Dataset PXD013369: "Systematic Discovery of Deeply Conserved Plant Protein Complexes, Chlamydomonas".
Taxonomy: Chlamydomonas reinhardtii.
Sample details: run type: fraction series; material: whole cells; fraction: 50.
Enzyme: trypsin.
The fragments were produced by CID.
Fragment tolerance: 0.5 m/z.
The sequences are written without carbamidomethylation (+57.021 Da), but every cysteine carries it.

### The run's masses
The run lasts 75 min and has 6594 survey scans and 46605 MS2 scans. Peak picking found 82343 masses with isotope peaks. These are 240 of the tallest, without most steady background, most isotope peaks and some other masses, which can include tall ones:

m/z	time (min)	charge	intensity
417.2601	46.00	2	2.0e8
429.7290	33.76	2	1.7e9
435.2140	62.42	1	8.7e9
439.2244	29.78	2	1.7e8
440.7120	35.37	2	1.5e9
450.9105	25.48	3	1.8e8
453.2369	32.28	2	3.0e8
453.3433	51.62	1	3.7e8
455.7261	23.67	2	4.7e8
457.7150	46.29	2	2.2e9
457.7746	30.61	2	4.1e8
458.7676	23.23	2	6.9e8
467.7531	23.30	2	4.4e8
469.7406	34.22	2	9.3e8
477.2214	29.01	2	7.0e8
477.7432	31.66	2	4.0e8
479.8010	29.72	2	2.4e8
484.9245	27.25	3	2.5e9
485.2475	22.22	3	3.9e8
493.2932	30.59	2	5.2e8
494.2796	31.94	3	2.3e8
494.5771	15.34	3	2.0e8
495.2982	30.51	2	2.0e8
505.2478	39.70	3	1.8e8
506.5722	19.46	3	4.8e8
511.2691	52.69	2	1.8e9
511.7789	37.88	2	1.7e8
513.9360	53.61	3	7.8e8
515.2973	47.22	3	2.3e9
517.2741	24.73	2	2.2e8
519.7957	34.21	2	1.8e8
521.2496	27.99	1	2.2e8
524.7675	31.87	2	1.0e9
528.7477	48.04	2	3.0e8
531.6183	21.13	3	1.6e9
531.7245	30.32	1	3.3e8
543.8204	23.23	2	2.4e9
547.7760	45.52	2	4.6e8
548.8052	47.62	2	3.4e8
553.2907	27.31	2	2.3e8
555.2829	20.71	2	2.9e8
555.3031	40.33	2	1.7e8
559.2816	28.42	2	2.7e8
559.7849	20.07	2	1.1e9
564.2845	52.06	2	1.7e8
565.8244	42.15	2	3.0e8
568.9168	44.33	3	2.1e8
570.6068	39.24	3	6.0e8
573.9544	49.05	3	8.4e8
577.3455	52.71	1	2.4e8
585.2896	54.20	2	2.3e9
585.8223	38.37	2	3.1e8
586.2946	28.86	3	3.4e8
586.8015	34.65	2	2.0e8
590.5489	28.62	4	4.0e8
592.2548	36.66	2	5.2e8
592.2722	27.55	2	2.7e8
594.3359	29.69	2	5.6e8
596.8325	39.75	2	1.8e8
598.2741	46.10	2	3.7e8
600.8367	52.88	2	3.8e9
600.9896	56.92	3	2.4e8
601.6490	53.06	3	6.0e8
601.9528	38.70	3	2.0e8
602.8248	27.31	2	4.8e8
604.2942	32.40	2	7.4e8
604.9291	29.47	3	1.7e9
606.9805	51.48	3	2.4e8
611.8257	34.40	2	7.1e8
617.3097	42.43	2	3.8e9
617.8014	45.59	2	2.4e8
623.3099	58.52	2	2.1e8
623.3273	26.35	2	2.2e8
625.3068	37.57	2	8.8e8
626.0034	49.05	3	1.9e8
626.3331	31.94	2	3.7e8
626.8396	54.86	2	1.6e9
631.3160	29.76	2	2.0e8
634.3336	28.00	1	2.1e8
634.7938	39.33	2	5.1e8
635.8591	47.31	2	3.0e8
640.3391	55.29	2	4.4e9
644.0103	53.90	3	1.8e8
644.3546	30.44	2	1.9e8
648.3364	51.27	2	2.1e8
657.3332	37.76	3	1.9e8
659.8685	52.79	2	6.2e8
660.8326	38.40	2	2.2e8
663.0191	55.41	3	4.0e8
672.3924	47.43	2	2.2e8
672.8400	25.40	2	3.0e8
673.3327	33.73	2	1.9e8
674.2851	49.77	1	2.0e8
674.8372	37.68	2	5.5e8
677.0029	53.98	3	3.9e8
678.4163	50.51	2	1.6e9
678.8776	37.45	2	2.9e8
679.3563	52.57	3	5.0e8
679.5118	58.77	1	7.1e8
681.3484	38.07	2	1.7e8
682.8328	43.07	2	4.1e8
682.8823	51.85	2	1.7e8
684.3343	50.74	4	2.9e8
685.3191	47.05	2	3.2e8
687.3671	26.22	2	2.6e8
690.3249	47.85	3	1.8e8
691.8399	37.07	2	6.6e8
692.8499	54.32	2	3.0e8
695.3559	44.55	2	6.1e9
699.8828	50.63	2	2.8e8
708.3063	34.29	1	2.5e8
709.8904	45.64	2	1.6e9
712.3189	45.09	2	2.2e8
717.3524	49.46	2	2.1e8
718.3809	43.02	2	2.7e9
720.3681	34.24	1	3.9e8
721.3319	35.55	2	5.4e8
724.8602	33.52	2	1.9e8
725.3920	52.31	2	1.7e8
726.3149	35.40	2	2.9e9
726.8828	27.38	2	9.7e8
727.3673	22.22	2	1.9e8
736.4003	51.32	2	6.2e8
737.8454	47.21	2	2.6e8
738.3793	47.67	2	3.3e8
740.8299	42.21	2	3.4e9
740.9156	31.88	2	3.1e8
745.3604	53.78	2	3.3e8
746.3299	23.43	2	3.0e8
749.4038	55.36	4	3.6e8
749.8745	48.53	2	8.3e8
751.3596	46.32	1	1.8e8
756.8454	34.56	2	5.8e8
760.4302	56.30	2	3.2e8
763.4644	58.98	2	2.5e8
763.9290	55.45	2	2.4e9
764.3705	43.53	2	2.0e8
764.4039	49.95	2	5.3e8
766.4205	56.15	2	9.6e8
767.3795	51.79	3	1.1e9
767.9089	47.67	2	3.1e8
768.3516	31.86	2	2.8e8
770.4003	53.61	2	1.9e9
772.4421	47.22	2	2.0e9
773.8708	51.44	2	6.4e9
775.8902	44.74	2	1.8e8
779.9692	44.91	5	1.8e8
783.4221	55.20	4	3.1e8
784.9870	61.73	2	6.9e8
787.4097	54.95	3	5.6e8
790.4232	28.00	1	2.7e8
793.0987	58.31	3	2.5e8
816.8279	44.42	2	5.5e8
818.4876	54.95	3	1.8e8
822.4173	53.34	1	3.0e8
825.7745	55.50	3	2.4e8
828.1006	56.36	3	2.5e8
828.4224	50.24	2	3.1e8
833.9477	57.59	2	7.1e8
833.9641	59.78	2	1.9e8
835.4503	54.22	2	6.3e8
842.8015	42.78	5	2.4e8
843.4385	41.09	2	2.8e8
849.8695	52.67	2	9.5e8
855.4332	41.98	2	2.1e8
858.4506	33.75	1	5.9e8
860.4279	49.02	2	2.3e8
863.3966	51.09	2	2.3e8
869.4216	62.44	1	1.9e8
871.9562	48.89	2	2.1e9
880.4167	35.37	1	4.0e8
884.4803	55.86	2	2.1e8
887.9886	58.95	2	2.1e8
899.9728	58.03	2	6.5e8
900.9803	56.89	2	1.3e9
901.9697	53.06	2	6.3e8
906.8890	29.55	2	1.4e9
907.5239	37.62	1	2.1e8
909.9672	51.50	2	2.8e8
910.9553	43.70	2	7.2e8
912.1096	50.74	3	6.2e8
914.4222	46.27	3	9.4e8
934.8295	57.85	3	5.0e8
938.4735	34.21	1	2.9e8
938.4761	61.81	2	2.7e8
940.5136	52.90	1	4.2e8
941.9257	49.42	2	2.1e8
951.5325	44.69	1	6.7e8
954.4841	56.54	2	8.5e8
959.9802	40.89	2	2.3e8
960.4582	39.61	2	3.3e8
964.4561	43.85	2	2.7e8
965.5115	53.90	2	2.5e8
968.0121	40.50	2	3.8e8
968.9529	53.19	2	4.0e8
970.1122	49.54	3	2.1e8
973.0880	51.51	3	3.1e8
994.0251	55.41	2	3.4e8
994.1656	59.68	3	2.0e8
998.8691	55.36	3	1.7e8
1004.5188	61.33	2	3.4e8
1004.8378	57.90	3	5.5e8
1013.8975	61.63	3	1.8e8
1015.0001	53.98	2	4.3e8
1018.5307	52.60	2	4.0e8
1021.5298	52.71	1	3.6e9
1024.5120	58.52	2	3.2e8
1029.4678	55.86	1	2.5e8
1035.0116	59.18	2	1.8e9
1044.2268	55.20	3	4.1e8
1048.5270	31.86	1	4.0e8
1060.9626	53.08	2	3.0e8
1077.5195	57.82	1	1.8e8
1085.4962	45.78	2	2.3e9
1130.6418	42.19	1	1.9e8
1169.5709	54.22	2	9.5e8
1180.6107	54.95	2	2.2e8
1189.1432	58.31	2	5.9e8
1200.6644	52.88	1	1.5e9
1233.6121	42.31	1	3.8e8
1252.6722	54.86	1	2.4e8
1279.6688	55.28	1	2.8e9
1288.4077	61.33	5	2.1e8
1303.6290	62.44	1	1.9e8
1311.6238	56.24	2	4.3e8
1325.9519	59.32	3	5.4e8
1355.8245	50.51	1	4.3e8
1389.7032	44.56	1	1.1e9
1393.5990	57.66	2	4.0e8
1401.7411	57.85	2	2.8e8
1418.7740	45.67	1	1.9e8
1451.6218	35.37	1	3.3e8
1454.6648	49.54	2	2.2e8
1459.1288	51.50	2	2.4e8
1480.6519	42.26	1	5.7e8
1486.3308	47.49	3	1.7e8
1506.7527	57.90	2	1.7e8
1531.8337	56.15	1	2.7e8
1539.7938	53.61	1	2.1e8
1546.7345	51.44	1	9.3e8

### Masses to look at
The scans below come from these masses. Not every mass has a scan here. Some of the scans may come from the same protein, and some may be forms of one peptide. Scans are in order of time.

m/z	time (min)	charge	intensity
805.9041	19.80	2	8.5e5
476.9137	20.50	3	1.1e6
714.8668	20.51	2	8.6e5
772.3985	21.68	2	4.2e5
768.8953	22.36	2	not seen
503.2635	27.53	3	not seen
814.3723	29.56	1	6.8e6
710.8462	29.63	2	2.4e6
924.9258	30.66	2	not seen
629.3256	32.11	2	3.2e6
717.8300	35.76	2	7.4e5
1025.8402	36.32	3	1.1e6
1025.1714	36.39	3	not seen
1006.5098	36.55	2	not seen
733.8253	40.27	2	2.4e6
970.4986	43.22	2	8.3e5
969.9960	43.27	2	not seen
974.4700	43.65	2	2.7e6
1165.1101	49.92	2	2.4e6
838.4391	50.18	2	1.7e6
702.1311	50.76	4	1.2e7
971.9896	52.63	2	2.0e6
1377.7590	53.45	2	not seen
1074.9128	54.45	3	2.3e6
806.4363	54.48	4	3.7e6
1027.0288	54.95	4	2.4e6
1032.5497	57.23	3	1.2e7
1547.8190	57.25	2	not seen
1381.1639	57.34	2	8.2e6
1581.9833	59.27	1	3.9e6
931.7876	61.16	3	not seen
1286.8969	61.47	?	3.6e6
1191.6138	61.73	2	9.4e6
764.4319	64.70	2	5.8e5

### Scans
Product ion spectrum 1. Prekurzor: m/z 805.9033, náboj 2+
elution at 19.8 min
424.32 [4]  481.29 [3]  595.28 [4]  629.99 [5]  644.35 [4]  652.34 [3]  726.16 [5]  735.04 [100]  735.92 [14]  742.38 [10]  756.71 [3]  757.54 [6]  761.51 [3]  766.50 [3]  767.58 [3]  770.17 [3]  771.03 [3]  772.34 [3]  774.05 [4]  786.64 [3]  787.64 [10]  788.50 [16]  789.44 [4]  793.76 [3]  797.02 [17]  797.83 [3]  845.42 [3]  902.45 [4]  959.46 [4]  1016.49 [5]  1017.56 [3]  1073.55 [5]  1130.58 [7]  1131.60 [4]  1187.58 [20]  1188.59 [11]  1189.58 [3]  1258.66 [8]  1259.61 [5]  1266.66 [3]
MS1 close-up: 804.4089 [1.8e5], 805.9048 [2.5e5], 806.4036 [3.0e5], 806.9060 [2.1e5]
Matched peaks:
y8: 644.35
y10 +GS: 788.50
y11 +G: 845.42
y12 +G: 902.45
y13 +G: 959.46
y14 +G: 1016.49
y15 +G: 1073.55
y16 +G: 1130.58
y17 +G: 1187.58
y18 +A: 1258.66
y18²⁺: 629.99
y20²⁺ +PI: 735.04
b5: 424.32
b6 +G: 481.29
b8 +GG: 595.28
b9 +G: 652.34
b11 +GG: 766.50
b19: 1266.66
p-H2O²⁺: 797.02
y10 M+1: 789.44
y14 M+1: 1017.56
y16 M+1: 1131.60
y17 M+1: 1188.59
y18 M+1: 1259.61
Ranking:
#1 AAPIAGGGGGGGGSGGGGAGLR 0.99

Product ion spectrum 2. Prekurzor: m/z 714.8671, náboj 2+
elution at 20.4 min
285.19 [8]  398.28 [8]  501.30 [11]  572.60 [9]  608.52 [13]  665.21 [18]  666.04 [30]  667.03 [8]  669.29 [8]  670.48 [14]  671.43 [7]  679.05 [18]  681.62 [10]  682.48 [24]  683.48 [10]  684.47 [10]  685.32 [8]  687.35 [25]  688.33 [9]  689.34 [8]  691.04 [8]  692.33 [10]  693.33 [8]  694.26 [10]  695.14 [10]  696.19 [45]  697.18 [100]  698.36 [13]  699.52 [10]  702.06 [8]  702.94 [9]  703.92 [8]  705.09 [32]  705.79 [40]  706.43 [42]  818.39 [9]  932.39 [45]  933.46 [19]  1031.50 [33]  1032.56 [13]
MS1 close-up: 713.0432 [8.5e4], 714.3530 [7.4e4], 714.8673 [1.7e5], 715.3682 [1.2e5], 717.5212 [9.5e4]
Matched peaks:
y6: 687.35
y7 +M: 818.39
y8 +N: 932.39
y9 +V: 1031.50
y11²⁺ +AL: 608.52
b3 +VNA: 285.19
b4 +L: 398.28
y6-H2O: 669.29
p-H2O²⁺: 705.79
y6 M+1: 688.33
y8 M+1: 933.46
y9 M+1: 1032.56
Ranking:
#1 VNALVNMNTSHTK 0.99

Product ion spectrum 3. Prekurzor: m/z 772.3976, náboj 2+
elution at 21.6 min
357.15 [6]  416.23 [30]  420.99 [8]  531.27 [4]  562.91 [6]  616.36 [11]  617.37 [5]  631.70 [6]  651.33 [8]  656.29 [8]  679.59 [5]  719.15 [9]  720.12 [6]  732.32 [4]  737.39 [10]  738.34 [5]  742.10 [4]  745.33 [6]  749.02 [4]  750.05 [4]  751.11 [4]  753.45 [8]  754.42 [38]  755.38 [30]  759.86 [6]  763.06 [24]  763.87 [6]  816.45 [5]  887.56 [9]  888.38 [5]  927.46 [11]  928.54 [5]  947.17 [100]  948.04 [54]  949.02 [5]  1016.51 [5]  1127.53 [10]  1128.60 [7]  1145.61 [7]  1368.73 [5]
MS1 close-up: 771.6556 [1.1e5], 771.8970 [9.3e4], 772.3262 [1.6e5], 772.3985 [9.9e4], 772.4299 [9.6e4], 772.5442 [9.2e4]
Matched peaks:
y4: 416.23
y6 +AE: 616.36
y7 +E: 745.33
y8 +A: 816.45
y9 +A: 887.56
y10 +E: 1016.51
y11 +E: 1145.61
y12²⁺ +R: 651.33
b5: 656.29
b8 +AAE: 927.46
b10 +AE: 1127.53
b13 +AAV: 1368.73
p-H2O²⁺: 763.06
y6 M+1: 617.37
y9 M+1: 888.38
b8 M+1: 928.54
Ranking:
#1 IQREEAAEAEAAVR at M+1 0.99

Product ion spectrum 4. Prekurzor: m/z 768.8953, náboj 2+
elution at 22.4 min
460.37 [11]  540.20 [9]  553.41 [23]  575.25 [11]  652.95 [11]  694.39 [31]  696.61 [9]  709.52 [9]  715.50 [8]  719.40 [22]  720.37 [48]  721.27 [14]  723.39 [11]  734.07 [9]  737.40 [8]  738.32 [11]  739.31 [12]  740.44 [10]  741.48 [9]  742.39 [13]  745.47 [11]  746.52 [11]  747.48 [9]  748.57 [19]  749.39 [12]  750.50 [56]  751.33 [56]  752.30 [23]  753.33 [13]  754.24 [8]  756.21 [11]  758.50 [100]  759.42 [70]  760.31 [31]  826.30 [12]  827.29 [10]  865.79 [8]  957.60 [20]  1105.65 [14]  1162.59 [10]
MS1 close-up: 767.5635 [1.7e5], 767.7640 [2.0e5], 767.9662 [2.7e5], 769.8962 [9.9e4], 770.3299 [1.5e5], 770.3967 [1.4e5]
Matched peaks:
y5: 540.20
y12: 1105.65
y12²⁺: 553.41
y13 +G: 1162.59
y15²⁺ +AA: 652.95
b9-H2O: 750.50
Ranking:
#1 MTAAGPPAASAAPAQPK 0.40

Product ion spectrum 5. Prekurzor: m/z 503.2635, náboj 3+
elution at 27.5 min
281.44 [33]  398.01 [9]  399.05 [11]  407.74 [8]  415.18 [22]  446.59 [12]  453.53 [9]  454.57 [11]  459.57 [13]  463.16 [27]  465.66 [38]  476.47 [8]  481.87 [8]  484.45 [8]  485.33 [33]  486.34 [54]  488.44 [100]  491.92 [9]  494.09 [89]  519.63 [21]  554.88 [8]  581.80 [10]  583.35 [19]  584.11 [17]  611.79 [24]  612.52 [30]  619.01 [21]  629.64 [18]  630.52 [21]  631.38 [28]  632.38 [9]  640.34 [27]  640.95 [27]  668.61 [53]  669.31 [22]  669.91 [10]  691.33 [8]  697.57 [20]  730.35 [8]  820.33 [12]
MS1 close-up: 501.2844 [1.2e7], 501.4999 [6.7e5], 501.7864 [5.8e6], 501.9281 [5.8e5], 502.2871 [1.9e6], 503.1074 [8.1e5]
Matched peaks:
y8²⁺: 463.16
y9²⁺ +L: 519.63
y10²⁺ +A: 554.88
y11²⁺ +G: 583.35
y12²⁺ +G: 611.79
y13²⁺ +G: 640.34
y14²⁺ +G: 668.61
y14³⁺: 446.59
y15²⁺ +G: 697.57
y15³⁺: 465.66
y16³⁺ +G: 484.45
Ranking:
#1 GGGGGGGALPHYVGPVR 0.99

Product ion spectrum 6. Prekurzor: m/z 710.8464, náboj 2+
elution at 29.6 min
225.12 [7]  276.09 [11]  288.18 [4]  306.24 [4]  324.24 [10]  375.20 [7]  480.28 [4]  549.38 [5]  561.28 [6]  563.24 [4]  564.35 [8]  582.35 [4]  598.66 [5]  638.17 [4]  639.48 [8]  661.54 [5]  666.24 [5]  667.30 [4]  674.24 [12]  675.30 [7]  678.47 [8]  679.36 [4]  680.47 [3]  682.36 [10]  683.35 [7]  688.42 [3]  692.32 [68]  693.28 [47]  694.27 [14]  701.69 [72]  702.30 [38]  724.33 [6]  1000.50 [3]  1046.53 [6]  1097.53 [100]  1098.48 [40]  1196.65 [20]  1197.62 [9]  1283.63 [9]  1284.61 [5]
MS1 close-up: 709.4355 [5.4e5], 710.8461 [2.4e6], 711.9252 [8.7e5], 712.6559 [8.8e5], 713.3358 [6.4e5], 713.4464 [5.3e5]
Matched peaks:
y3 +AER: 375.20
y5 +AD: 561.28
y6 +Y: 724.33
y8 +YI: 1000.50
y9 +P: 1097.53
y9²⁺: 549.38
y10 +V: 1196.65
y11 +S: 1283.63
b2 +HS: 225.12
b3 +V: 324.24
b9: 1046.53
b3-H2O: 306.24
p-H2O²⁺: 701.69
y9 M+1: 1098.48
y10 M+1: 1197.62
y11 M+1: 1284.61
Ranking:
#1 HSVPYIYADAER 0.99

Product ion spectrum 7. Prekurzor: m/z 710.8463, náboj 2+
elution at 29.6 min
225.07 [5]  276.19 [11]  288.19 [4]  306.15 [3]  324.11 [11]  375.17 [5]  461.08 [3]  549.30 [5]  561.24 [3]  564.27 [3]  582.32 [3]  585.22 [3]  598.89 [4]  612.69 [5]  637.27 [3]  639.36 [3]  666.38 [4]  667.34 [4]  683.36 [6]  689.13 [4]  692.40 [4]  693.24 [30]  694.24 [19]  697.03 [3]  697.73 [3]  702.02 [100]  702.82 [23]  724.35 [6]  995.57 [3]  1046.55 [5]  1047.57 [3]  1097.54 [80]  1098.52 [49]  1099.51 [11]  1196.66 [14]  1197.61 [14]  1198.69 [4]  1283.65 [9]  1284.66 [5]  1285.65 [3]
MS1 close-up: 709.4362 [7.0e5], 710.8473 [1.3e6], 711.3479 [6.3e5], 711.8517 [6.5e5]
The same precursor as scan 6 and at about the same time. Shared peaks include scan 6's b9, y3, y5, y6, y9, y9²⁺, y10 and y11.
Matched peaks:
y3 +AER: 375.17
y5 +AD: 561.24
y6 +Y: 724.35
y9 +PYI: 1097.54
y9²⁺: 549.30
y10 +V: 1196.66
y10²⁺: 598.89
y11 +S: 1283.65
b2 +HS: 225.07
b3 +V: 324.11
b9: 1046.55
b3-H2O: 306.15
p-H2O²⁺: 702.02
b9 M+1: 1047.57
y9 M+1: 1098.52
y11 M+1: 1284.66
Ranking:
#1 HSVPYIYADAER 0.99

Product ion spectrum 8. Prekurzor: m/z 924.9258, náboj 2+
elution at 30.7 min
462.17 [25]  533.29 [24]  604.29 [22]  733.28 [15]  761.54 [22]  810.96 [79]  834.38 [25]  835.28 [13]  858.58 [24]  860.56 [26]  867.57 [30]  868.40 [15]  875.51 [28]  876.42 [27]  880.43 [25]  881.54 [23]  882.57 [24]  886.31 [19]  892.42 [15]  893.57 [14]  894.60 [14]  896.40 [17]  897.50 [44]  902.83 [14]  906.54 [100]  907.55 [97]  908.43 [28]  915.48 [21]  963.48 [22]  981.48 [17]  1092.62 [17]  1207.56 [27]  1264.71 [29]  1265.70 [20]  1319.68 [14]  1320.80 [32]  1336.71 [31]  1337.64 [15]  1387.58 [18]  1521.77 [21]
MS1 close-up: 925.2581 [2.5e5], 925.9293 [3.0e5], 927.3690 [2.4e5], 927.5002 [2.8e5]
Matched peaks:
y4: 462.17
y5 +A: 533.29
y6 +A: 604.29
y7 +E: 733.28
y8 +T: 834.38
y9 +E: 963.48
y10 +E: 1092.62
y11 +D: 1207.56
y12 +E: 1336.71
y14 +GQ: 1521.77
y14²⁺: 761.54
y15²⁺ +V: 810.96
y16²⁺ +V: 860.56
b8: 886.31
b13: 1387.58
y8 M+1: 835.28
y12 M+1: 1337.64
Ranking:
#1 EVVGQEDEETEAATSVR 0.99

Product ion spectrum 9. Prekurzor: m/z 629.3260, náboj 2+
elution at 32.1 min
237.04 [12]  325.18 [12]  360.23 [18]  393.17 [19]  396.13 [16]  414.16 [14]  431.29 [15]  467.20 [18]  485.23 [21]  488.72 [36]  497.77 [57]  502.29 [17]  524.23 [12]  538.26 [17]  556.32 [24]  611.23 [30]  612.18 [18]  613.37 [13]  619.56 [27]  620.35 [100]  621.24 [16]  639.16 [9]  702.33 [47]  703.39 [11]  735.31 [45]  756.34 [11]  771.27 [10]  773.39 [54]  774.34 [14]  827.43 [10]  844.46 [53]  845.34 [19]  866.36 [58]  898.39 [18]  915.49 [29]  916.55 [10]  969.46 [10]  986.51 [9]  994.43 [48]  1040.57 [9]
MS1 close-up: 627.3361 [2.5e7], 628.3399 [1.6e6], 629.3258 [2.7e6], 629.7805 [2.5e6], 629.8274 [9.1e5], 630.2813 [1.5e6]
Matched peaks:
y4: 360.23
y5 +A: 431.29
y6 +A: 502.29
y8 +AE: 702.33
y9 +A: 773.39
y10 +A: 844.46
y11 +A: 915.49
y12 +A: 986.51
b5: 414.16
b6 +A: 485.23
b7 +A: 556.32
b9 +AE: 756.34
b10 +A: 827.43
b11 +A: 898.39
b12 +A: 969.46
b4-H2O: 325.18
b5-H2O: 396.13
b6-H2O: 467.20
b7-H2O: 538.26
b13 or y13-NH3: 1040.57
p-H2O²⁺: 620.35
y8 M+1: 703.39
y9 M+1: 774.34
y10 M+1: 845.34
y11 M+1: 916.55
Ranking:
#1 EAAAAAAAEAAAAAK 0.99

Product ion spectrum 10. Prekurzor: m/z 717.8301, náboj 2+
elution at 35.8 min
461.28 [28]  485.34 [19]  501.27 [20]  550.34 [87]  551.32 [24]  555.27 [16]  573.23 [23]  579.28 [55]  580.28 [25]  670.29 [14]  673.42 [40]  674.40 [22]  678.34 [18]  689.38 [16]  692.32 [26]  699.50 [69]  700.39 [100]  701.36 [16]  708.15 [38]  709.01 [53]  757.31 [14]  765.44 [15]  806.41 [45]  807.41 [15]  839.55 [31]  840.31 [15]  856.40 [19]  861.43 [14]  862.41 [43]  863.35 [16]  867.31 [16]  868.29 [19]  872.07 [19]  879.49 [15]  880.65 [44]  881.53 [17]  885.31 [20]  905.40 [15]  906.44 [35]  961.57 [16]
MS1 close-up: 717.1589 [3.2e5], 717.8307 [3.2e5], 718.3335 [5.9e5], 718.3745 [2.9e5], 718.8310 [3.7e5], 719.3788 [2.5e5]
Matched peaks:
y5: 579.28
y6 +L: 692.32
y7 +N: 806.41
y8 +V: 905.40
b8: 856.40
p-H2O²⁺: 709.01
y5 M+1: 580.28
y7 M+1: 807.41
Ranking:
#1 VAEDDVNLGMDTR 0.90

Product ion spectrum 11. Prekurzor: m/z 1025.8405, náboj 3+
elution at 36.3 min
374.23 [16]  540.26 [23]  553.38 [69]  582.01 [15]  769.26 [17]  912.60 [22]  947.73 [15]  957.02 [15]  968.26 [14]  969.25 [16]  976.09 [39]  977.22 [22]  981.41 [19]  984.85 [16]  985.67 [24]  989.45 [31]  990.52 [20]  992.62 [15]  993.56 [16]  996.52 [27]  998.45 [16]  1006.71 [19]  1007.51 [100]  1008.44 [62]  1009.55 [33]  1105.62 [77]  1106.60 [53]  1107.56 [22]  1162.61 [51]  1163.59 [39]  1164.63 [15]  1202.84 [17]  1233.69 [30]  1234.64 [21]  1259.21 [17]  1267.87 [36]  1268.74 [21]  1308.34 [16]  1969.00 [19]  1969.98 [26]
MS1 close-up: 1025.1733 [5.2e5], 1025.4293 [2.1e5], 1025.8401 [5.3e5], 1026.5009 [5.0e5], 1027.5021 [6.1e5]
Matched peaks:
y5: 540.26
y12: 1105.62
y12²⁺: 553.38
y13 +G: 1162.61
y13²⁺: 582.01
y14 +A: 1233.69
y22²⁺: 968.26
y28²⁺: 1202.84
y30²⁺ +PN: 1308.34
b12: 996.52
b24: 1969.00
b24²⁺: 984.85
b31²⁺: 1267.87
b23-H2O²⁺: 947.73
b24-H2O²⁺: 976.09
y12 M+1: 1106.60
y13 M+1: 1163.59
y14 M+1: 1234.64
b24 M+1: 1969.98
Ranking:
#1 ASGAATPNPGATAAGSGPTMTAAGPPAASAAPAQPK at M+2 0.90

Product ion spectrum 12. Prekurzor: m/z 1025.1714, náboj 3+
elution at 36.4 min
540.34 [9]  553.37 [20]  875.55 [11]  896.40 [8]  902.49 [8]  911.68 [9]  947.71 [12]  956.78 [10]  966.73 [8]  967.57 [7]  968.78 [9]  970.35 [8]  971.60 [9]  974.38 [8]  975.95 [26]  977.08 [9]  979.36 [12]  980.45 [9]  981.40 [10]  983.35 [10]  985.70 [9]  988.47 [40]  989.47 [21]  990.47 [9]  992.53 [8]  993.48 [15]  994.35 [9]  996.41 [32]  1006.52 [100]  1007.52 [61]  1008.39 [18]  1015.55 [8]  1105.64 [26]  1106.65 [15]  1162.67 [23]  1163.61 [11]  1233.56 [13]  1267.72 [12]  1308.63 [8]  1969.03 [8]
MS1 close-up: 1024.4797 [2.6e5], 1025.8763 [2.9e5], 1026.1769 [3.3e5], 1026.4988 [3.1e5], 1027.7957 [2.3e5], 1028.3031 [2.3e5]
Matched peaks:
y5: 540.34
y10: 911.68
y12 +PP: 1105.64
y12²⁺: 553.37
y13 +G: 1162.67
y14 +A: 1233.56
y20²⁺: 896.40
y22²⁺ +GS: 968.78
y30²⁺: 1308.63
b12: 996.41
b23²⁺: 956.78
b24 +G: 1969.03
b31²⁺: 1267.72
b12-NH3: 979.36
b23-H2O²⁺: 947.71
b24-H2O²⁺: 975.95
b12-NH3 M+1: 980.45
y12 M+1: 1106.65
y13 M+1: 1163.61
Ranking:
#1 ASGAATPNPGATAAGSGPTMTAAGPPAASAAPAQPK 0.90

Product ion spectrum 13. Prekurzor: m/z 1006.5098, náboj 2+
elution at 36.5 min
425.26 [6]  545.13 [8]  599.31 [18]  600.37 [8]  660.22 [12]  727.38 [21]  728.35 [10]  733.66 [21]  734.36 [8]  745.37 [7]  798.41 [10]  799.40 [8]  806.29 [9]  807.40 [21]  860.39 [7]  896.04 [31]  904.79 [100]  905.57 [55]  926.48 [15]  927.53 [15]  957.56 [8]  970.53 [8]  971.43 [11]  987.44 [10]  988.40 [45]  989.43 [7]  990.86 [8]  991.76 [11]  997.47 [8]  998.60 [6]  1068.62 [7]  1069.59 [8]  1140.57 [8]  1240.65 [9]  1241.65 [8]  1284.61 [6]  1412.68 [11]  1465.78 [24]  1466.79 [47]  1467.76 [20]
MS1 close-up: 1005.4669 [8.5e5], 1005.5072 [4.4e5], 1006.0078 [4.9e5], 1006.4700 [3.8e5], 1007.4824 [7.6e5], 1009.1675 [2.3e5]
Matched peaks:
y5: 599.31
y7 +GA: 727.38
y8 +A: 798.41
y10 +GA: 926.48
y11 +A: 997.47
y12 +A: 1068.62
y14 +TA: 1240.65
y17 +PGA: 1465.78
y17²⁺: 733.66
y21²⁺: 904.79
b6: 545.13
y5 M+1: 600.37
y7 M+1: 728.35
y11 M+1: 998.60
y14 M+1: 1241.65
Ranking:
#1 AMPSGTPGATAAAGAAGAPVVER at M+2 0.90

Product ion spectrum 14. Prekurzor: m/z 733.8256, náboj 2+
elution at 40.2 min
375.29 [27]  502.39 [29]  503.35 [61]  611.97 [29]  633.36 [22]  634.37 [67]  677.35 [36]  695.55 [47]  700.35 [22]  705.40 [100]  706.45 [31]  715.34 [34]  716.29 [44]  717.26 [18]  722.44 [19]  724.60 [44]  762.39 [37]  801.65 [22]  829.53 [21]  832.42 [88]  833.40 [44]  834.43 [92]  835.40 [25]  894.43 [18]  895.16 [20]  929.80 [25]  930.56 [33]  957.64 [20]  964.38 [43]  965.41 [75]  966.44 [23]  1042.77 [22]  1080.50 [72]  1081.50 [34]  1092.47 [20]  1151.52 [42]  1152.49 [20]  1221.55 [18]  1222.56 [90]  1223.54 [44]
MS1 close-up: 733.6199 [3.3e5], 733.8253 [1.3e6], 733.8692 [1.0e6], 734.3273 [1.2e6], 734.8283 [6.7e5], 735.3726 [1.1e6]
Matched peaks:
y3 +EAR: 375.29
y4 +Q: 503.35
y5 +M: 634.37
y6 +A: 705.40
y7 +E: 834.43
y8 +M: 965.41
y9 +D: 1080.50
y10 +A: 1151.52
y11 +A: 1222.56
y11²⁺: 611.97
y12²⁺ +M: 677.35
b5: 502.39
b6 +M: 633.36
b7 +E: 762.39
b9 +AM: 964.38
b10 +Q: 1092.47
b11 +E: 1221.55
p-H2O²⁺: 724.60
y6 M+1: 706.45
y7 M+1: 835.40
y8 M+1: 966.44
y9 M+1: 1081.50
y10 M+1: 1152.49
y11 M+1: 1223.54
Ranking:
#1 LMAADMEAMQEAR 0.99

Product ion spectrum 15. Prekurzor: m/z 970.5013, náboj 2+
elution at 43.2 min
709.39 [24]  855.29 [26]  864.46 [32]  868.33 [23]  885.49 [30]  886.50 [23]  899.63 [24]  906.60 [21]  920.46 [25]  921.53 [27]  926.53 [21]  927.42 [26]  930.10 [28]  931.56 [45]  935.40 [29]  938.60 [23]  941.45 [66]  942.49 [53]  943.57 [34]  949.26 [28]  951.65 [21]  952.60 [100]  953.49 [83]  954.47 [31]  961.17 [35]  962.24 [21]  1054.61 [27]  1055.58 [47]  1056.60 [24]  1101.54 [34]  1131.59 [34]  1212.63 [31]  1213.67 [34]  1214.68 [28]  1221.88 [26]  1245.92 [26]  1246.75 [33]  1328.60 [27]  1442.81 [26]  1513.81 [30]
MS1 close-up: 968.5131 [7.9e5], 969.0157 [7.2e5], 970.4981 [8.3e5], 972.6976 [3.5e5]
Matched peaks:
y9: 941.45
y10 +I: 1054.61
y12 +SA: 1212.63
b12: 885.49
b14 +IG: 1055.58
b17 +TTA: 1328.60
b10-H2O: 709.39
p-H2O²⁺: 961.17
b14 M+1: 1056.60
Ranking:
#1 AAAGGVAGTASAIGTTATTYAR at M+1 0.60

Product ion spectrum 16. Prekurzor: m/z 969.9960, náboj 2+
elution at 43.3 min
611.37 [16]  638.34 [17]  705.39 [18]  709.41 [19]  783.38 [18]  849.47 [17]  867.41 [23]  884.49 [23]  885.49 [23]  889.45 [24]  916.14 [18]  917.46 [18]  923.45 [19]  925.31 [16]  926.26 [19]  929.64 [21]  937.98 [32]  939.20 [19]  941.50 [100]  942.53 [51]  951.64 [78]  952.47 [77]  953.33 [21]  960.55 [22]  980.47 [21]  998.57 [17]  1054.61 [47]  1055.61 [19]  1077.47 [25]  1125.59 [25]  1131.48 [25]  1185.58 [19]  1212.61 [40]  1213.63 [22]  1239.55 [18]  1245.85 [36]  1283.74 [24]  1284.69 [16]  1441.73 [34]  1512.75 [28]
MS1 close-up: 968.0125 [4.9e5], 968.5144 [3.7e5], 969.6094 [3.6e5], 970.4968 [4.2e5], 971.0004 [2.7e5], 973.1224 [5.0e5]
Matched peaks:
y5: 611.37
y7 +TA: 783.38
y8 +T: 884.49
y9 +G: 941.50
y10 +I: 1054.61
y11 +A: 1125.59
y12 +S: 1212.61
y13 +A: 1283.74
y15 +GT: 1441.73
y16 +A: 1512.75
b12: 885.49
b13 +I: 998.57
b14 +G: 1055.61
y9-H2O: 923.45
b9-H2O: 638.34
b10-H2O: 709.41
b13-H2O: 980.47
b12-H2O or y8-NH3: 867.41
y9 M+1: 942.53
y12 M+1: 1213.63
y13 M+1: 1284.69
Ranking:
#1 AAAGGVAGTASAIGTTATTYAR 0.90

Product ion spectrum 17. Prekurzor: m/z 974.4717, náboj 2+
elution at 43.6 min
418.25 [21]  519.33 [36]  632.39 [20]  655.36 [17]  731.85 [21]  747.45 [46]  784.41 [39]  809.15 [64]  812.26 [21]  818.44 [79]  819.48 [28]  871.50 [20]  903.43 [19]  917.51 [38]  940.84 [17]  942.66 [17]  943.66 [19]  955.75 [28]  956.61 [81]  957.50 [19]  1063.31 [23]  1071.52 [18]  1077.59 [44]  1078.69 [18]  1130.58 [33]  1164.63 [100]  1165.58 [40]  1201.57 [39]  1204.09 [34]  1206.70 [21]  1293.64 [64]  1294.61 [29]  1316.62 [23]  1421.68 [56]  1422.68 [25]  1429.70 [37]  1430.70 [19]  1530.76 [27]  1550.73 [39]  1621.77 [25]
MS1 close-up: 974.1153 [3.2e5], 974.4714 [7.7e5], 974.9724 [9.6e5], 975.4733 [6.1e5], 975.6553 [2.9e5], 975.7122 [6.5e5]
Matched peaks:
y4: 418.25
y5 +T: 519.33
y6 +L: 632.39
y7 +D: 747.45
y8 +A: 818.44
y9 +V: 917.51
y10 +C: 1077.59
y11 +S: 1164.63
y12 +E: 1293.64
y13 +Q: 1421.68
y14 +E: 1550.73
y15 +A: 1621.77
y17²⁺ +LA: 903.43
b7: 655.36
b8 +E: 784.41
b9 +S: 871.50
b11 +CV: 1130.58
b12 +A: 1201.57
b13 +D: 1316.62
b14 +L: 1429.70
b15 +T: 1530.76
y8 M+1: 819.48
y10 M+1: 1078.69
y11 M+1: 1165.58
y12 M+1: 1294.61
y13 M+1: 1422.68
b14 M+1: 1430.70
Ranking:
#1 AALAAEQESCVADLTAAEK 0.99

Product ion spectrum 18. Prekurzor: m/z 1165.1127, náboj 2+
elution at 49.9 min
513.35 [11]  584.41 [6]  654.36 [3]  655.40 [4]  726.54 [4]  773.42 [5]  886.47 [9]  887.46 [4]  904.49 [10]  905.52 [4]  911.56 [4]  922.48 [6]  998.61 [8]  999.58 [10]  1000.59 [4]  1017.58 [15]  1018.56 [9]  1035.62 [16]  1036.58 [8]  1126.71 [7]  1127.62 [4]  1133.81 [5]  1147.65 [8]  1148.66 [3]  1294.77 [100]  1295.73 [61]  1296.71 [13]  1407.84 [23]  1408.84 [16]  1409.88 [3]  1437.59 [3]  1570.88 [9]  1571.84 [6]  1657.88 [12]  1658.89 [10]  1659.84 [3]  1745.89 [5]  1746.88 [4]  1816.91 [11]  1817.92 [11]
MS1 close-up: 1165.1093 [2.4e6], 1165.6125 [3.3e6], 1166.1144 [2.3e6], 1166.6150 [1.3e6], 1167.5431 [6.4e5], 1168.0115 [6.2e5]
Matched peaks:
y5: 513.35
y6 +A: 584.41
y7 +A: 655.40
y8 +A: 726.54
y11 +GGA: 911.56
y12 +S: 998.61
y14 +GA: 1126.71
y16 +PA: 1294.77
y17 +L: 1407.84
y18 +Y: 1570.88
y19 +S: 1657.88
y20²⁺ +L: 886.47
b9: 922.48
b10 +L: 1035.62
b20: 1745.89
b21 +A: 1816.91
b7-H2O: 654.36
b9-H2O: 904.49
b10-H2O: 1017.58
b9-H2O M+1: 905.52
b10-H2O M+1: 1018.56
b10 M+1: 1036.58
y14 M+1: 1127.62
y16 M+1: 1295.73
y17 M+1: 1408.84
y18 M+1: 1571.84
y19 M+1: 1658.89
b20 M+1: 1746.88
b21 M+1: 1817.92
Ranking:
#1 SGAEITLSYLPAGASGGAAAAPAAVR 0.90

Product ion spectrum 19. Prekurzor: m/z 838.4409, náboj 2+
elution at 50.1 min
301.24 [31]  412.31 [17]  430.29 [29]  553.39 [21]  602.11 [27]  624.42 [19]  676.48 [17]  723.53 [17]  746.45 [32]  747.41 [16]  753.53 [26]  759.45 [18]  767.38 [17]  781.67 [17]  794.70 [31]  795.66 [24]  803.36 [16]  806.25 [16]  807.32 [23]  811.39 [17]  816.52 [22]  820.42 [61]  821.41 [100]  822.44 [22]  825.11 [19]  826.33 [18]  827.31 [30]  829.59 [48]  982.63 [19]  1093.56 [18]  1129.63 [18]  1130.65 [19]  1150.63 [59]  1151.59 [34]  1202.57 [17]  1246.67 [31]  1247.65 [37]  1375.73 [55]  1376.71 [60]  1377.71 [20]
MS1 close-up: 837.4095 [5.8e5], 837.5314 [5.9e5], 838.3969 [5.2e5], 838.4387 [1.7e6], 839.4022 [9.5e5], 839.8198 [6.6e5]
Matched peaks:
y3 +PGK: 301.24
y4 +E: 430.29
y6 +FV: 676.48
y7 +M: 807.32
y10 +GTQ: 1093.56
y11 +G: 1150.63
y14²⁺ +VEI: 746.45
b12: 1246.67
b13 +E: 1375.73
y4-H2O: 412.31
b8-H2O: 723.53
b10-H2O: 982.63
b11-H2O: 1129.63
b11-NH3: 1130.65
p-H2O²⁺: 829.59
y11 M+1: 1151.59
Ranking:
#1 AIVEIGGTQMFVEPGK 0.99

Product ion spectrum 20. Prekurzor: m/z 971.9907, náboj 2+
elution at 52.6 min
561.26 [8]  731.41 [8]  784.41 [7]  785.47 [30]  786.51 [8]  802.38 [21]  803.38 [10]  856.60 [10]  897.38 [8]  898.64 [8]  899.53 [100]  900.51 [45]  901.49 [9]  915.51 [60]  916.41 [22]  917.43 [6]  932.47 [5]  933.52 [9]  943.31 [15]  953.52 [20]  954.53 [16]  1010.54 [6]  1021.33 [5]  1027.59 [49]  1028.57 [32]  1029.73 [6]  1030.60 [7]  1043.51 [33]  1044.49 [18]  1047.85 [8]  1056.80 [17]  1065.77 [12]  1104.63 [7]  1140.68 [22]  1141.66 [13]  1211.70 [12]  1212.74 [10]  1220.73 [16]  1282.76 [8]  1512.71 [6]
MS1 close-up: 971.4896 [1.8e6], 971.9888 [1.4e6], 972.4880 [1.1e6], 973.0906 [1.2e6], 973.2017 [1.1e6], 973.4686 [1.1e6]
Matched peaks:
y5: 561.26
y8 +PLQ: 899.53
y9 +Q: 1027.59
y10 +L: 1140.68
y11 +A: 1211.70
y12 +A: 1282.76
b7: 731.41
b9 +AL: 915.51
b10 +Q: 1043.51
y7-NH3: 785.47
y9-NH3: 1010.54
b8-H2O: 784.41
b9-H2O: 897.38
b8 or y7: 802.38
y7-NH3 M+1: 786.51
y8 M+1: 900.51
b9 M+1: 916.41
y9 M+1: 1028.57
b10 M+1: 1044.49
y10 M+1: 1141.66
y11 M+1: 1212.74
Ranking:
#1 DLAACEAALQPLQSAVER at M+1 0.90

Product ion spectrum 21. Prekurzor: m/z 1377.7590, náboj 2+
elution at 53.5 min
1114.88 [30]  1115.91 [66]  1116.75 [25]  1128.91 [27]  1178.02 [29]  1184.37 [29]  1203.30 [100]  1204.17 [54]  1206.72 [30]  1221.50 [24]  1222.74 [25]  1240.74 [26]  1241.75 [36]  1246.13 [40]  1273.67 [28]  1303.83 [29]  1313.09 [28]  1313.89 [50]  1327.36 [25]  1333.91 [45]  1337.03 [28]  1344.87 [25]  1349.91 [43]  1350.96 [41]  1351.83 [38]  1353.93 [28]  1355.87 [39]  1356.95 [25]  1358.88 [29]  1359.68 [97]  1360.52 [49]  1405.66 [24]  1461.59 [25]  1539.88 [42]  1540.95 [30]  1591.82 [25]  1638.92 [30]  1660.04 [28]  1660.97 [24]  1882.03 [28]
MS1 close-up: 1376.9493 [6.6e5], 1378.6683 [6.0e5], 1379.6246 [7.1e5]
Matched peaks:
y11: 1240.74
y14 +AVE: 1539.88
y15 +V: 1638.92
y17 +EN: 1882.03
y11-H2O: 1222.74
y14 M+1: 1540.95
Ranking:
#1 LTVGKPYLENVAVEAEVIEELRGPK at M+1 0.60

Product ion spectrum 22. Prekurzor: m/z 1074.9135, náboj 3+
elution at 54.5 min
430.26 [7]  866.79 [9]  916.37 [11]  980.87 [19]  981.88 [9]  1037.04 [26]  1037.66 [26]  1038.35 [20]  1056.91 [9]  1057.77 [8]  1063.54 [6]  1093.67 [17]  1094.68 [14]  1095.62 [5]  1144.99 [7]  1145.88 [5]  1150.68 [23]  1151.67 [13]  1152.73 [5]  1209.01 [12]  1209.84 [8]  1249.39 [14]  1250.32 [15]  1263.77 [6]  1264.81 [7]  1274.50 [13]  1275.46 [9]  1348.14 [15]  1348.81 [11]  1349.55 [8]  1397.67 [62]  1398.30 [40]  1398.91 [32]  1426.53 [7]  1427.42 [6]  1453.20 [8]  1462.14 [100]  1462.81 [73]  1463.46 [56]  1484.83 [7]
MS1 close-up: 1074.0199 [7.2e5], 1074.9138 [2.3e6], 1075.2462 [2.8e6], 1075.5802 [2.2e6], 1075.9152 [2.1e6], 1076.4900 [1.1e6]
Compared with scan 19, the neutral mass is about 1546.85 Da heavier. The peaks in common include scan 19's y4, y10 and y11.
Matched peaks:
y4: 430.26
y10: 1093.67
y11 +G: 1150.68
y12 +I: 1263.77
b17²⁺: 866.79
b18²⁺ +V: 916.37
b19²⁺ +E: 980.87
b20²⁺ +I: 1037.04
b23²⁺ +GGT: 1144.99
b24²⁺ +Q: 1209.01
b25²⁺ +M: 1274.50
b26²⁺ +F: 1348.14
b27²⁺ +V: 1397.67
b28²⁺ +E: 1462.14
b28-H2O²⁺ or b28-NH3²⁺: 1453.20
y10 M+1: 1094.68
y11 M+1: 1151.67
Ranking:
#1 KVHPSPLTIAAPATYAIVEIGGTQMFVEPGK 0.90

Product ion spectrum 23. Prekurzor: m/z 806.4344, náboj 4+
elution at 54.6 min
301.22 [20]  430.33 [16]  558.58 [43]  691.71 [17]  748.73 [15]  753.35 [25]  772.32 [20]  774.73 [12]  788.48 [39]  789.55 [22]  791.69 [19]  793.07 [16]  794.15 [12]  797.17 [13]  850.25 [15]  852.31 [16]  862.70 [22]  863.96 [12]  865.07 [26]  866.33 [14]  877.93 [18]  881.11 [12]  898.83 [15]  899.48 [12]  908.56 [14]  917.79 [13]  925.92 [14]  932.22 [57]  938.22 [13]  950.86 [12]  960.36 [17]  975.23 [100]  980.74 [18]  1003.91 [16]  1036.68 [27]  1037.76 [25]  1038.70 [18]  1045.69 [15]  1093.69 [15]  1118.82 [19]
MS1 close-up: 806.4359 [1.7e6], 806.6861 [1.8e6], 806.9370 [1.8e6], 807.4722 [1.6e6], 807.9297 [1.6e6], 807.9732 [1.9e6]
Same neutral mass as scan 22, in a different charge state and at about the same time. The peaks in common include that scan's b19²⁺, y4 and y10.
Matched peaks:
y3 +PGK: 301.22
y4 +E: 430.33
y9: 1036.68
y10 +G: 1093.69
b11²⁺: 558.58
b15²⁺: 774.73
b19²⁺: 980.74
b27³⁺: 932.22
b28³⁺ +E: 975.23
Ranking:
#1 KVHPSPLTIAAPATYAIVEIGGTQMFVEPGK 0.90

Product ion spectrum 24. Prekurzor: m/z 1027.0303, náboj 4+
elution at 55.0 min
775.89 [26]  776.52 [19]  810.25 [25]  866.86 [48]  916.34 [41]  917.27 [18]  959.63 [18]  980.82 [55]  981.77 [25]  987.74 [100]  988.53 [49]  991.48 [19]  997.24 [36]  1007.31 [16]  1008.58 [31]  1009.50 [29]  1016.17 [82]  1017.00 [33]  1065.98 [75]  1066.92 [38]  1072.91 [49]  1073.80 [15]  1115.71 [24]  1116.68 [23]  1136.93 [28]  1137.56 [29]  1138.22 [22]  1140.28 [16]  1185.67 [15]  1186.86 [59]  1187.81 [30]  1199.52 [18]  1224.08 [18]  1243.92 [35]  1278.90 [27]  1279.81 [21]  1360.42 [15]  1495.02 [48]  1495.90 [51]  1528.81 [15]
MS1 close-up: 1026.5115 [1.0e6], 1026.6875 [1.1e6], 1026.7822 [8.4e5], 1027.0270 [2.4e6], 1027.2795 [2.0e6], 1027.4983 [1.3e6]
Matched peaks:
y16²⁺: 987.74
y17²⁺ +G: 1016.17
y18²⁺ +I: 1072.91
y19²⁺ +E: 1136.93
y20²⁺ +V: 1186.86
y22²⁺ +AI: 1278.90
y23²⁺ +Y: 1360.42
y26²⁺ +PAT: 1495.02
y26³⁺: 997.24
b11: 1115.71
b16²⁺: 810.25
b17²⁺ +I: 866.86
b18²⁺ +V: 916.34
b19²⁺ +E: 980.82
b21²⁺ +IG: 1065.98
y32³⁺ or b33³⁺: 1185.67
Ranking:
#1 KVHPSPLTIAAPATYAIVEIGGTQMFVEPGKWYTCNR at M+2 0.80
#2 KVHPSPLTIAAPATYAIVEIGGTQMFVEPGKWYTCN[+0.9840]R at M+1 0.05

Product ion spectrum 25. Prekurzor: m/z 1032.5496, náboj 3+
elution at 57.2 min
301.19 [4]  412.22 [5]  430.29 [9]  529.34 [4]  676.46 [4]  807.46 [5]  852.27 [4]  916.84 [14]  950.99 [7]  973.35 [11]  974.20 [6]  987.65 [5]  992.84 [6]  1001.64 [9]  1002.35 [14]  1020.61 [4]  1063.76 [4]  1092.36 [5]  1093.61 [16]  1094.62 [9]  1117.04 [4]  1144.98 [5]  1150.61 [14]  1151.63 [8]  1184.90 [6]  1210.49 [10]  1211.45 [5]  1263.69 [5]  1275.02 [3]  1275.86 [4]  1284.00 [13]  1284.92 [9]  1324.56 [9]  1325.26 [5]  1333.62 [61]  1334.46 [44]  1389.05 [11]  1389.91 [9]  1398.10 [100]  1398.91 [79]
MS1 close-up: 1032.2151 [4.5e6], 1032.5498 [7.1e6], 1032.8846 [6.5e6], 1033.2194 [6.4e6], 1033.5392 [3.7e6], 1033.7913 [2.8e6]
Matched peaks:
y3 +PGK: 301.19
y4 +E: 430.29
y5 +V: 529.34
y6 +F: 676.46
y7 +M: 807.46
y10 +GTQ: 1093.61
y11 +G: 1150.61
y12 +I: 1263.69
b10: 987.65
b17²⁺: 852.27
b18²⁺ +E: 916.84
b19²⁺ +I: 973.35
b20²⁺ +G: 1001.64
b24²⁺: 1210.49
b25²⁺ +F: 1284.00
b26²⁺ +V: 1333.62
b27²⁺ +E: 1398.10
y4-H2O: 412.22
b26-H2O²⁺: 1324.56
b27-H2O²⁺: 1389.05
y10 M+1: 1094.62
y11 M+1: 1151.63
Ranking:
#1 VHPSPLTIAAPATYAIVEIGGTQMFVEPGK at M+1 0.90

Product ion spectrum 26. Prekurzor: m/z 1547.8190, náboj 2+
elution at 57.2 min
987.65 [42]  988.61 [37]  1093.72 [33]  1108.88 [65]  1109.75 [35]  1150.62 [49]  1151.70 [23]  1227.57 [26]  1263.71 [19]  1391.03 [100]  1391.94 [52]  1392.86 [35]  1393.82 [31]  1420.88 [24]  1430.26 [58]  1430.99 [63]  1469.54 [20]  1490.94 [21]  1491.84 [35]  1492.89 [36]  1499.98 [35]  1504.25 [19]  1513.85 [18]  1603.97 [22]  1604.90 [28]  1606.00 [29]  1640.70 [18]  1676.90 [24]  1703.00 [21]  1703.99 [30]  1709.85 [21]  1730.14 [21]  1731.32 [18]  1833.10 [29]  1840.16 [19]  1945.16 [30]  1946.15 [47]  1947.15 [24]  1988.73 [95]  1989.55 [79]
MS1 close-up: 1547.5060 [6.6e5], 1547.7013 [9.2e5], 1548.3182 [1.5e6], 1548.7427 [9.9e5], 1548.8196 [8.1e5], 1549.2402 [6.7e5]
Against scan 22, this peptide measures about 128.10 Da lighter. Recurring here: scan 22's y10, y11 and y12.
Matched peaks:
y10: 1093.72
y11 +G: 1150.62
y12 +I: 1263.71
y14 +VE: 1491.84
y15 +I: 1604.90
b10: 987.65
b15: 1490.94
b16 +I: 1603.97
b17 +V: 1703.00
b19 +EI: 1945.16
y28-H2O²⁺: 1420.88
y11 M+1: 1151.70
y14 M+1: 1492.89
y15 M+1: 1606.00
Ranking:
#1 VHPSPLTIAAPATYAIVEIGGTQMFVEPGK 0.60

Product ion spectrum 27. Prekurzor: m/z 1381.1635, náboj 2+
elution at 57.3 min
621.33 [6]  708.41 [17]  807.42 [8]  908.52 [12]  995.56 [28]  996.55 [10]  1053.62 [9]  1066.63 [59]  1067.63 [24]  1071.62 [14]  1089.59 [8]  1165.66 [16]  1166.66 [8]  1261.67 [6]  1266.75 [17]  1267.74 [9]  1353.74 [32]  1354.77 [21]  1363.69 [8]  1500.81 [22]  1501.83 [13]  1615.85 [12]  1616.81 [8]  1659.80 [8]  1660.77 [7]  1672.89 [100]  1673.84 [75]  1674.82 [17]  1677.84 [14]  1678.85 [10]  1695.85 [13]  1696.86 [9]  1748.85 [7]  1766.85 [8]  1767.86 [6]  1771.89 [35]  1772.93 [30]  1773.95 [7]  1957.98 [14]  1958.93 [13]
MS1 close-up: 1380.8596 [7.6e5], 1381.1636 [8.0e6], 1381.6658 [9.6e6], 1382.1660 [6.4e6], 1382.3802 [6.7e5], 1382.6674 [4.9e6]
Matched peaks:
y7: 621.33
y8 +S: 708.41
y9 +V: 807.42
y10 +T: 908.52
y11 +S: 995.56
y12 +A: 1066.63
y13 +V: 1165.66
y14 +T: 1266.75
y15 +S: 1353.74
y16 +F: 1500.81
y17 +D: 1615.85
y18 +G: 1672.89
y19 +V: 1771.89
y20 +W: 1957.98
b11: 1089.59
b13 +GD: 1261.67
b17: 1695.85
b18 +A: 1766.85
b11-H2O: 1071.62
b17-H2O: 1677.84
b18-H2O: 1748.85
y11 M+1: 996.55
y12 M+1: 1067.63
y13 M+1: 1166.66
y14 M+1: 1267.74
y15 M+1: 1354.77
y16 M+1: 1501.83
y17 M+1: 1616.81
y18 M+1: 1673.84
b17-H2O M+1: 1678.85
b17 M+1: 1696.86
b18 M+1: 1767.86
y19 M+1: 1772.93
y20 M+1: 1958.93
Ranking:
#1 GAASTLSESWVGDFSTVASTVSGSTTAGK 0.99

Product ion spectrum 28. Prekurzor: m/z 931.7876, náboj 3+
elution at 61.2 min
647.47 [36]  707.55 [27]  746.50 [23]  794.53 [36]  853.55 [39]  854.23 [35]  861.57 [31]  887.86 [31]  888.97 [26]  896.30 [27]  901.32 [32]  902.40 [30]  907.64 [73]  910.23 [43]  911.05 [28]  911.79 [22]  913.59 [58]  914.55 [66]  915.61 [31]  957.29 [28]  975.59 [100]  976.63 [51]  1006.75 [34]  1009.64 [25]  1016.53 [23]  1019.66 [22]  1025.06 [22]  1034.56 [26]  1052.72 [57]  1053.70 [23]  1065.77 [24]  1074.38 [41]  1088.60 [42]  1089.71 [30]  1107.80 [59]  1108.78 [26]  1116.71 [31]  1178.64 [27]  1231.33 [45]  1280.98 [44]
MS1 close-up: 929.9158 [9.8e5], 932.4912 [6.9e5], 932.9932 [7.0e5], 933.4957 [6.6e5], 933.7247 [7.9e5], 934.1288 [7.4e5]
Matched peaks:
y6: 647.47
y7 +V: 746.50
y8 +D: 861.57
y9 +N: 975.59
y10 +I: 1088.60
y19²⁺: 1052.72
y20²⁺ +Q: 1116.71
b9: 1019.66
b15²⁺: 853.55
b16²⁺ +I: 910.23
b19²⁺ +NDV: 1074.38
b23²⁺: 1280.98
y9 M+1: 976.63
y10 M+1: 1089.71
Ranking:
#1 DFADIQSEIDKVTNEINDVDAQVSK 0.90

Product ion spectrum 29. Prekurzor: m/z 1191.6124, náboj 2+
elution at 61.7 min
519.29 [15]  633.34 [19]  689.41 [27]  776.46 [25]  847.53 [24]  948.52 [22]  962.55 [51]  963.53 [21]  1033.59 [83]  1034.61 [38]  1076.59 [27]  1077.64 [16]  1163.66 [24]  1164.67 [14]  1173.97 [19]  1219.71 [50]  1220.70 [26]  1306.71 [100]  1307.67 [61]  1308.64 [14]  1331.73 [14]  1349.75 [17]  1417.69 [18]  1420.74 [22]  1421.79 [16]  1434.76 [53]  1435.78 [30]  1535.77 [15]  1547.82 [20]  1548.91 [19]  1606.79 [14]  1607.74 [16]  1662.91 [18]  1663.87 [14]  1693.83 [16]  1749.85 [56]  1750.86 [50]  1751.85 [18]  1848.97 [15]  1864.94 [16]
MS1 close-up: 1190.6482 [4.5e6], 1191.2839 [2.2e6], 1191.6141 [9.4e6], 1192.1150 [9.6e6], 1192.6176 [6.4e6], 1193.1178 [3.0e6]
Matched peaks:
y5: 519.29
y7 +GL: 689.41
y8 +S: 776.46
y9 +A: 847.53
y10 +D: 962.55
y11 +A: 1033.59
y12 +W: 1219.71
y13 +S: 1306.71
y14 +Q: 1434.76
y15 +L: 1547.82
y16 +D: 1662.91
y17 +S: 1749.85
y18 +V: 1848.97
b6: 633.34
b9 +SDL: 948.52
b10 +Q: 1076.59
b11 +S: 1163.66
b12 +W: 1349.75
b13 +A: 1420.74
b14 +D: 1535.77
b15 +A: 1606.79
b16 +S: 1693.83
y14-NH3: 1417.69
b12-H2O: 1331.73
y10 M+1: 963.53
y11 M+1: 1034.61
b10 M+1: 1077.64
b11 M+1: 1164.67
y12 M+1: 1220.70
y13 M+1: 1307.67
b13 M+1: 1421.79
y14 M+1: 1435.78
y15 M+1: 1548.91
b15 M+1: 1607.74
y16 M+1: 1663.87
Ranking:
#1 AYVSLVSDLQSWADASGLATSLK 0.99

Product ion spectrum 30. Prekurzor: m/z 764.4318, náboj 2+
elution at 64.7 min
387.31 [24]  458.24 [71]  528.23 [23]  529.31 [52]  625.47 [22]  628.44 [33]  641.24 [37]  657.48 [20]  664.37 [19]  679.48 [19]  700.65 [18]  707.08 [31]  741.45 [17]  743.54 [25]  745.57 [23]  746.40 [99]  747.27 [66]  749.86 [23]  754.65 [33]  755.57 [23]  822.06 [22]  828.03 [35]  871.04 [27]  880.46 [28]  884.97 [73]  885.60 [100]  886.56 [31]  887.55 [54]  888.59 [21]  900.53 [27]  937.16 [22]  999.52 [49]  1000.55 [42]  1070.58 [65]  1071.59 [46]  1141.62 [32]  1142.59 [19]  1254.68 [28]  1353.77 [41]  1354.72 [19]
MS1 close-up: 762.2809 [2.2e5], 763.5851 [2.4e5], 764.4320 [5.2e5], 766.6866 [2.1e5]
Matched peaks:
y3 +LVR: 387.31
y4 +A: 458.24
y5 +A: 529.31
y6 +V: 628.44
y8 +QM: 887.55
y12²⁺: 657.48
y13²⁺ +V: 707.08
b5: 528.23
b6 +I: 641.24
b8 +QM: 900.53
b9 +V: 999.52
b10 +A: 1070.58
b11 +A: 1141.62
b12 +L: 1254.68
b13 +V: 1353.77
a7 or y7-H2O: 741.45
y8 M+1: 888.59
b11 M+1: 1142.59
b13 M+1: 1354.72
Ranking:
#1 DVLEAIQMVAALVR 0.99

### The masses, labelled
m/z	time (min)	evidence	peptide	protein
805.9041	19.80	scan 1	AAPIAGGGGGGGGSGGGGAGLR	SET domain-containing protein (A0A2K3CWM2)
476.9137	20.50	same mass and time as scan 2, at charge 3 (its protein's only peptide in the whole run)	VNALVNMNTSHTK	Clathrin light chain (A8J7K1) (rests on one peptide)
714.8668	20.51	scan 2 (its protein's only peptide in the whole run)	VNALVNMNTSHTK	Clathrin light chain (A8J7K1) (rests on one peptide)
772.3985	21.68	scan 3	IQREEAAEAEAAVR at M+1	SET domain-containing protein (A0A2K3CWM2)
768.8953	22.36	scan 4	MTAAGPPAASAAPAQPK (only a guess)	protein-serine/threonine phosphatase (A0A2K3E435), if the peptide is right
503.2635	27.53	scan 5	GGGGGGGALPHYVGPVR	SET domain-containing protein (A0A2K3CWM2)
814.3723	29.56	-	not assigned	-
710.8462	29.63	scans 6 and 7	HSVPYIYADAER	SET domain-containing protein (A0A2K3CWM2)
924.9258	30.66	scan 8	EVVGQEDEETEAATSVR	SET domain-containing protein (A0A2K3CWM2)
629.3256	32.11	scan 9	EAAAAAAAEAAAAAK	SET domain-containing protein (A0A2K3CWM2)
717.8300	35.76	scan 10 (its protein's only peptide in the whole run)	VAEDDVNLGMDTR	Calponin-homology (CH) domain-containing protein (A0A2K3CP55) (rests on one peptide)
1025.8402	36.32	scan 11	ASGAATPNPGATAAGSGPTMTAAGPPAASAAPAQPK at M+2	protein-serine/threonine phosphatase (A0A2K3E435)
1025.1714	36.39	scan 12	ASGAATPNPGATAAGSGPTMTAAGPPAASAAPAQPK	protein-serine/threonine phosphatase (A0A2K3E435)
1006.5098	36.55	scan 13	AMPSGTPGATAAAGAAGAPVVER at M+2	SET domain-containing protein (A0A2K3CWM2)
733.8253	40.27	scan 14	LMAADMEAMQEAR	SET domain-containing protein (A0A2K3CWM2)
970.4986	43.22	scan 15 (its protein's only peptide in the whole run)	AAAGGVAGTASAIGTTATTYAR at M+1 (uncertain)	Uncharacterized protein (A0A2K3CV21), if the peptide is right (rests on one peptide)
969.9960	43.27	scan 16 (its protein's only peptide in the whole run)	AAAGGVAGTASAIGTTATTYAR	Uncharacterized protein (A0A2K3CV21) (rests on one peptide)
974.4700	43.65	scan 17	AALAAEQESCVADLTAAEK	Uncharacterized protein (A8IGN3)
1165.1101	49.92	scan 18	SGAEITLSYLPAGASGGAAAAPAAVR	SET domain-containing protein (A0A2K3CWM2)
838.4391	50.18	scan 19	AIVEIGGTQMFVEPGK	Uncharacterized protein (A8IP00)
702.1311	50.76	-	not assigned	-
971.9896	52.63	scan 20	DLAACEAALQPLQSAVER at M+1	SET domain-containing protein (A0A2K3CWM2)
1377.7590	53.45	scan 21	LTVGKPYLENVAVEAEVIEELRGPK at M+1 (uncertain)	Uncharacterized protein (A8IP00), if the peptide is right
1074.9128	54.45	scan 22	KVHPSPLTIAAPATYAIVEIGGTQMFVEPGK	Uncharacterized protein (A8IP00)
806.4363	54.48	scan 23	KVHPSPLTIAAPATYAIVEIGGTQMFVEPGK	Uncharacterized protein (A8IP00)
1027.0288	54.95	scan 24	KVHPSPLTIAAPATYAIVEIGGTQMFVEPGKWYTCNR at M+2 (uncertain)	Uncharacterized protein (A8IP00)
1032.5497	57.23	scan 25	VHPSPLTIAAPATYAIVEIGGTQMFVEPGK at M+1	Uncharacterized protein (A8IP00)
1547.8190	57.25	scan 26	VHPSPLTIAAPATYAIVEIGGTQMFVEPGK (uncertain)	Uncharacterized protein (A8IP00), if the peptide is right
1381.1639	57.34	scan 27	GAASTLSESWVGDFSTVASTVSGSTTAGK	Maintenance of Photosystem II under High light 2 C-terminal domain-containing protein (A8HY43)
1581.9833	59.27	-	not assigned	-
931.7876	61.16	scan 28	DFADIQSEIDKVTNEINDVDAQVSK	Uncharacterized protein (A8IGN3)
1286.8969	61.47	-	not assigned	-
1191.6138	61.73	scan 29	AYVSLVSDLQSWADASGLATSLK	Maintenance of Photosystem II under High light 2 C-terminal domain-containing protein (A8HY43)
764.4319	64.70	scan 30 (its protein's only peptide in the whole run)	DVLEAIQMVAALVR	K Homology domain-containing protein (A0A2K3CPC9) (rests on one peptide)

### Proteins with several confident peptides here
- Scans 1, 3, 5, 6, 7, 8, 9, 13, 14, 18 and 20: 10 peptides of SET domain-containing protein (CHLRE_15g639056v5, A0A2K3CWM2). These scans cover residues 248-269, 527-540, 545-561, 833-858, 883-894, 911-928, 1316-1328, 1331-1345, 1609-1631 and 1656-1672 of its 1737 residues.
- Scans 17 and 28: 2 peptides of Uncharacterized protein (CHLRE_10g435200v5, A8IGN3). These scans cover residues 7-31 and 75-93 of its 184 residues.
- Scans 19, 22, 23, 24 and 25: 4 peptides of Uncharacterized protein (CHLRE_06g299000v5, A8IP00). These scans cover residues 64-100 of its 179 residues. Scans 21 and 26 may belong here too.
- Scans 27 and 29: 2 peptides of Maintenance of Photosystem II under High light 2 C-terminal domain-containing protein (CHLRE_06g256250v5, A8HY43). These scans cover residues 121-149 and 172-194 of its 196 residues.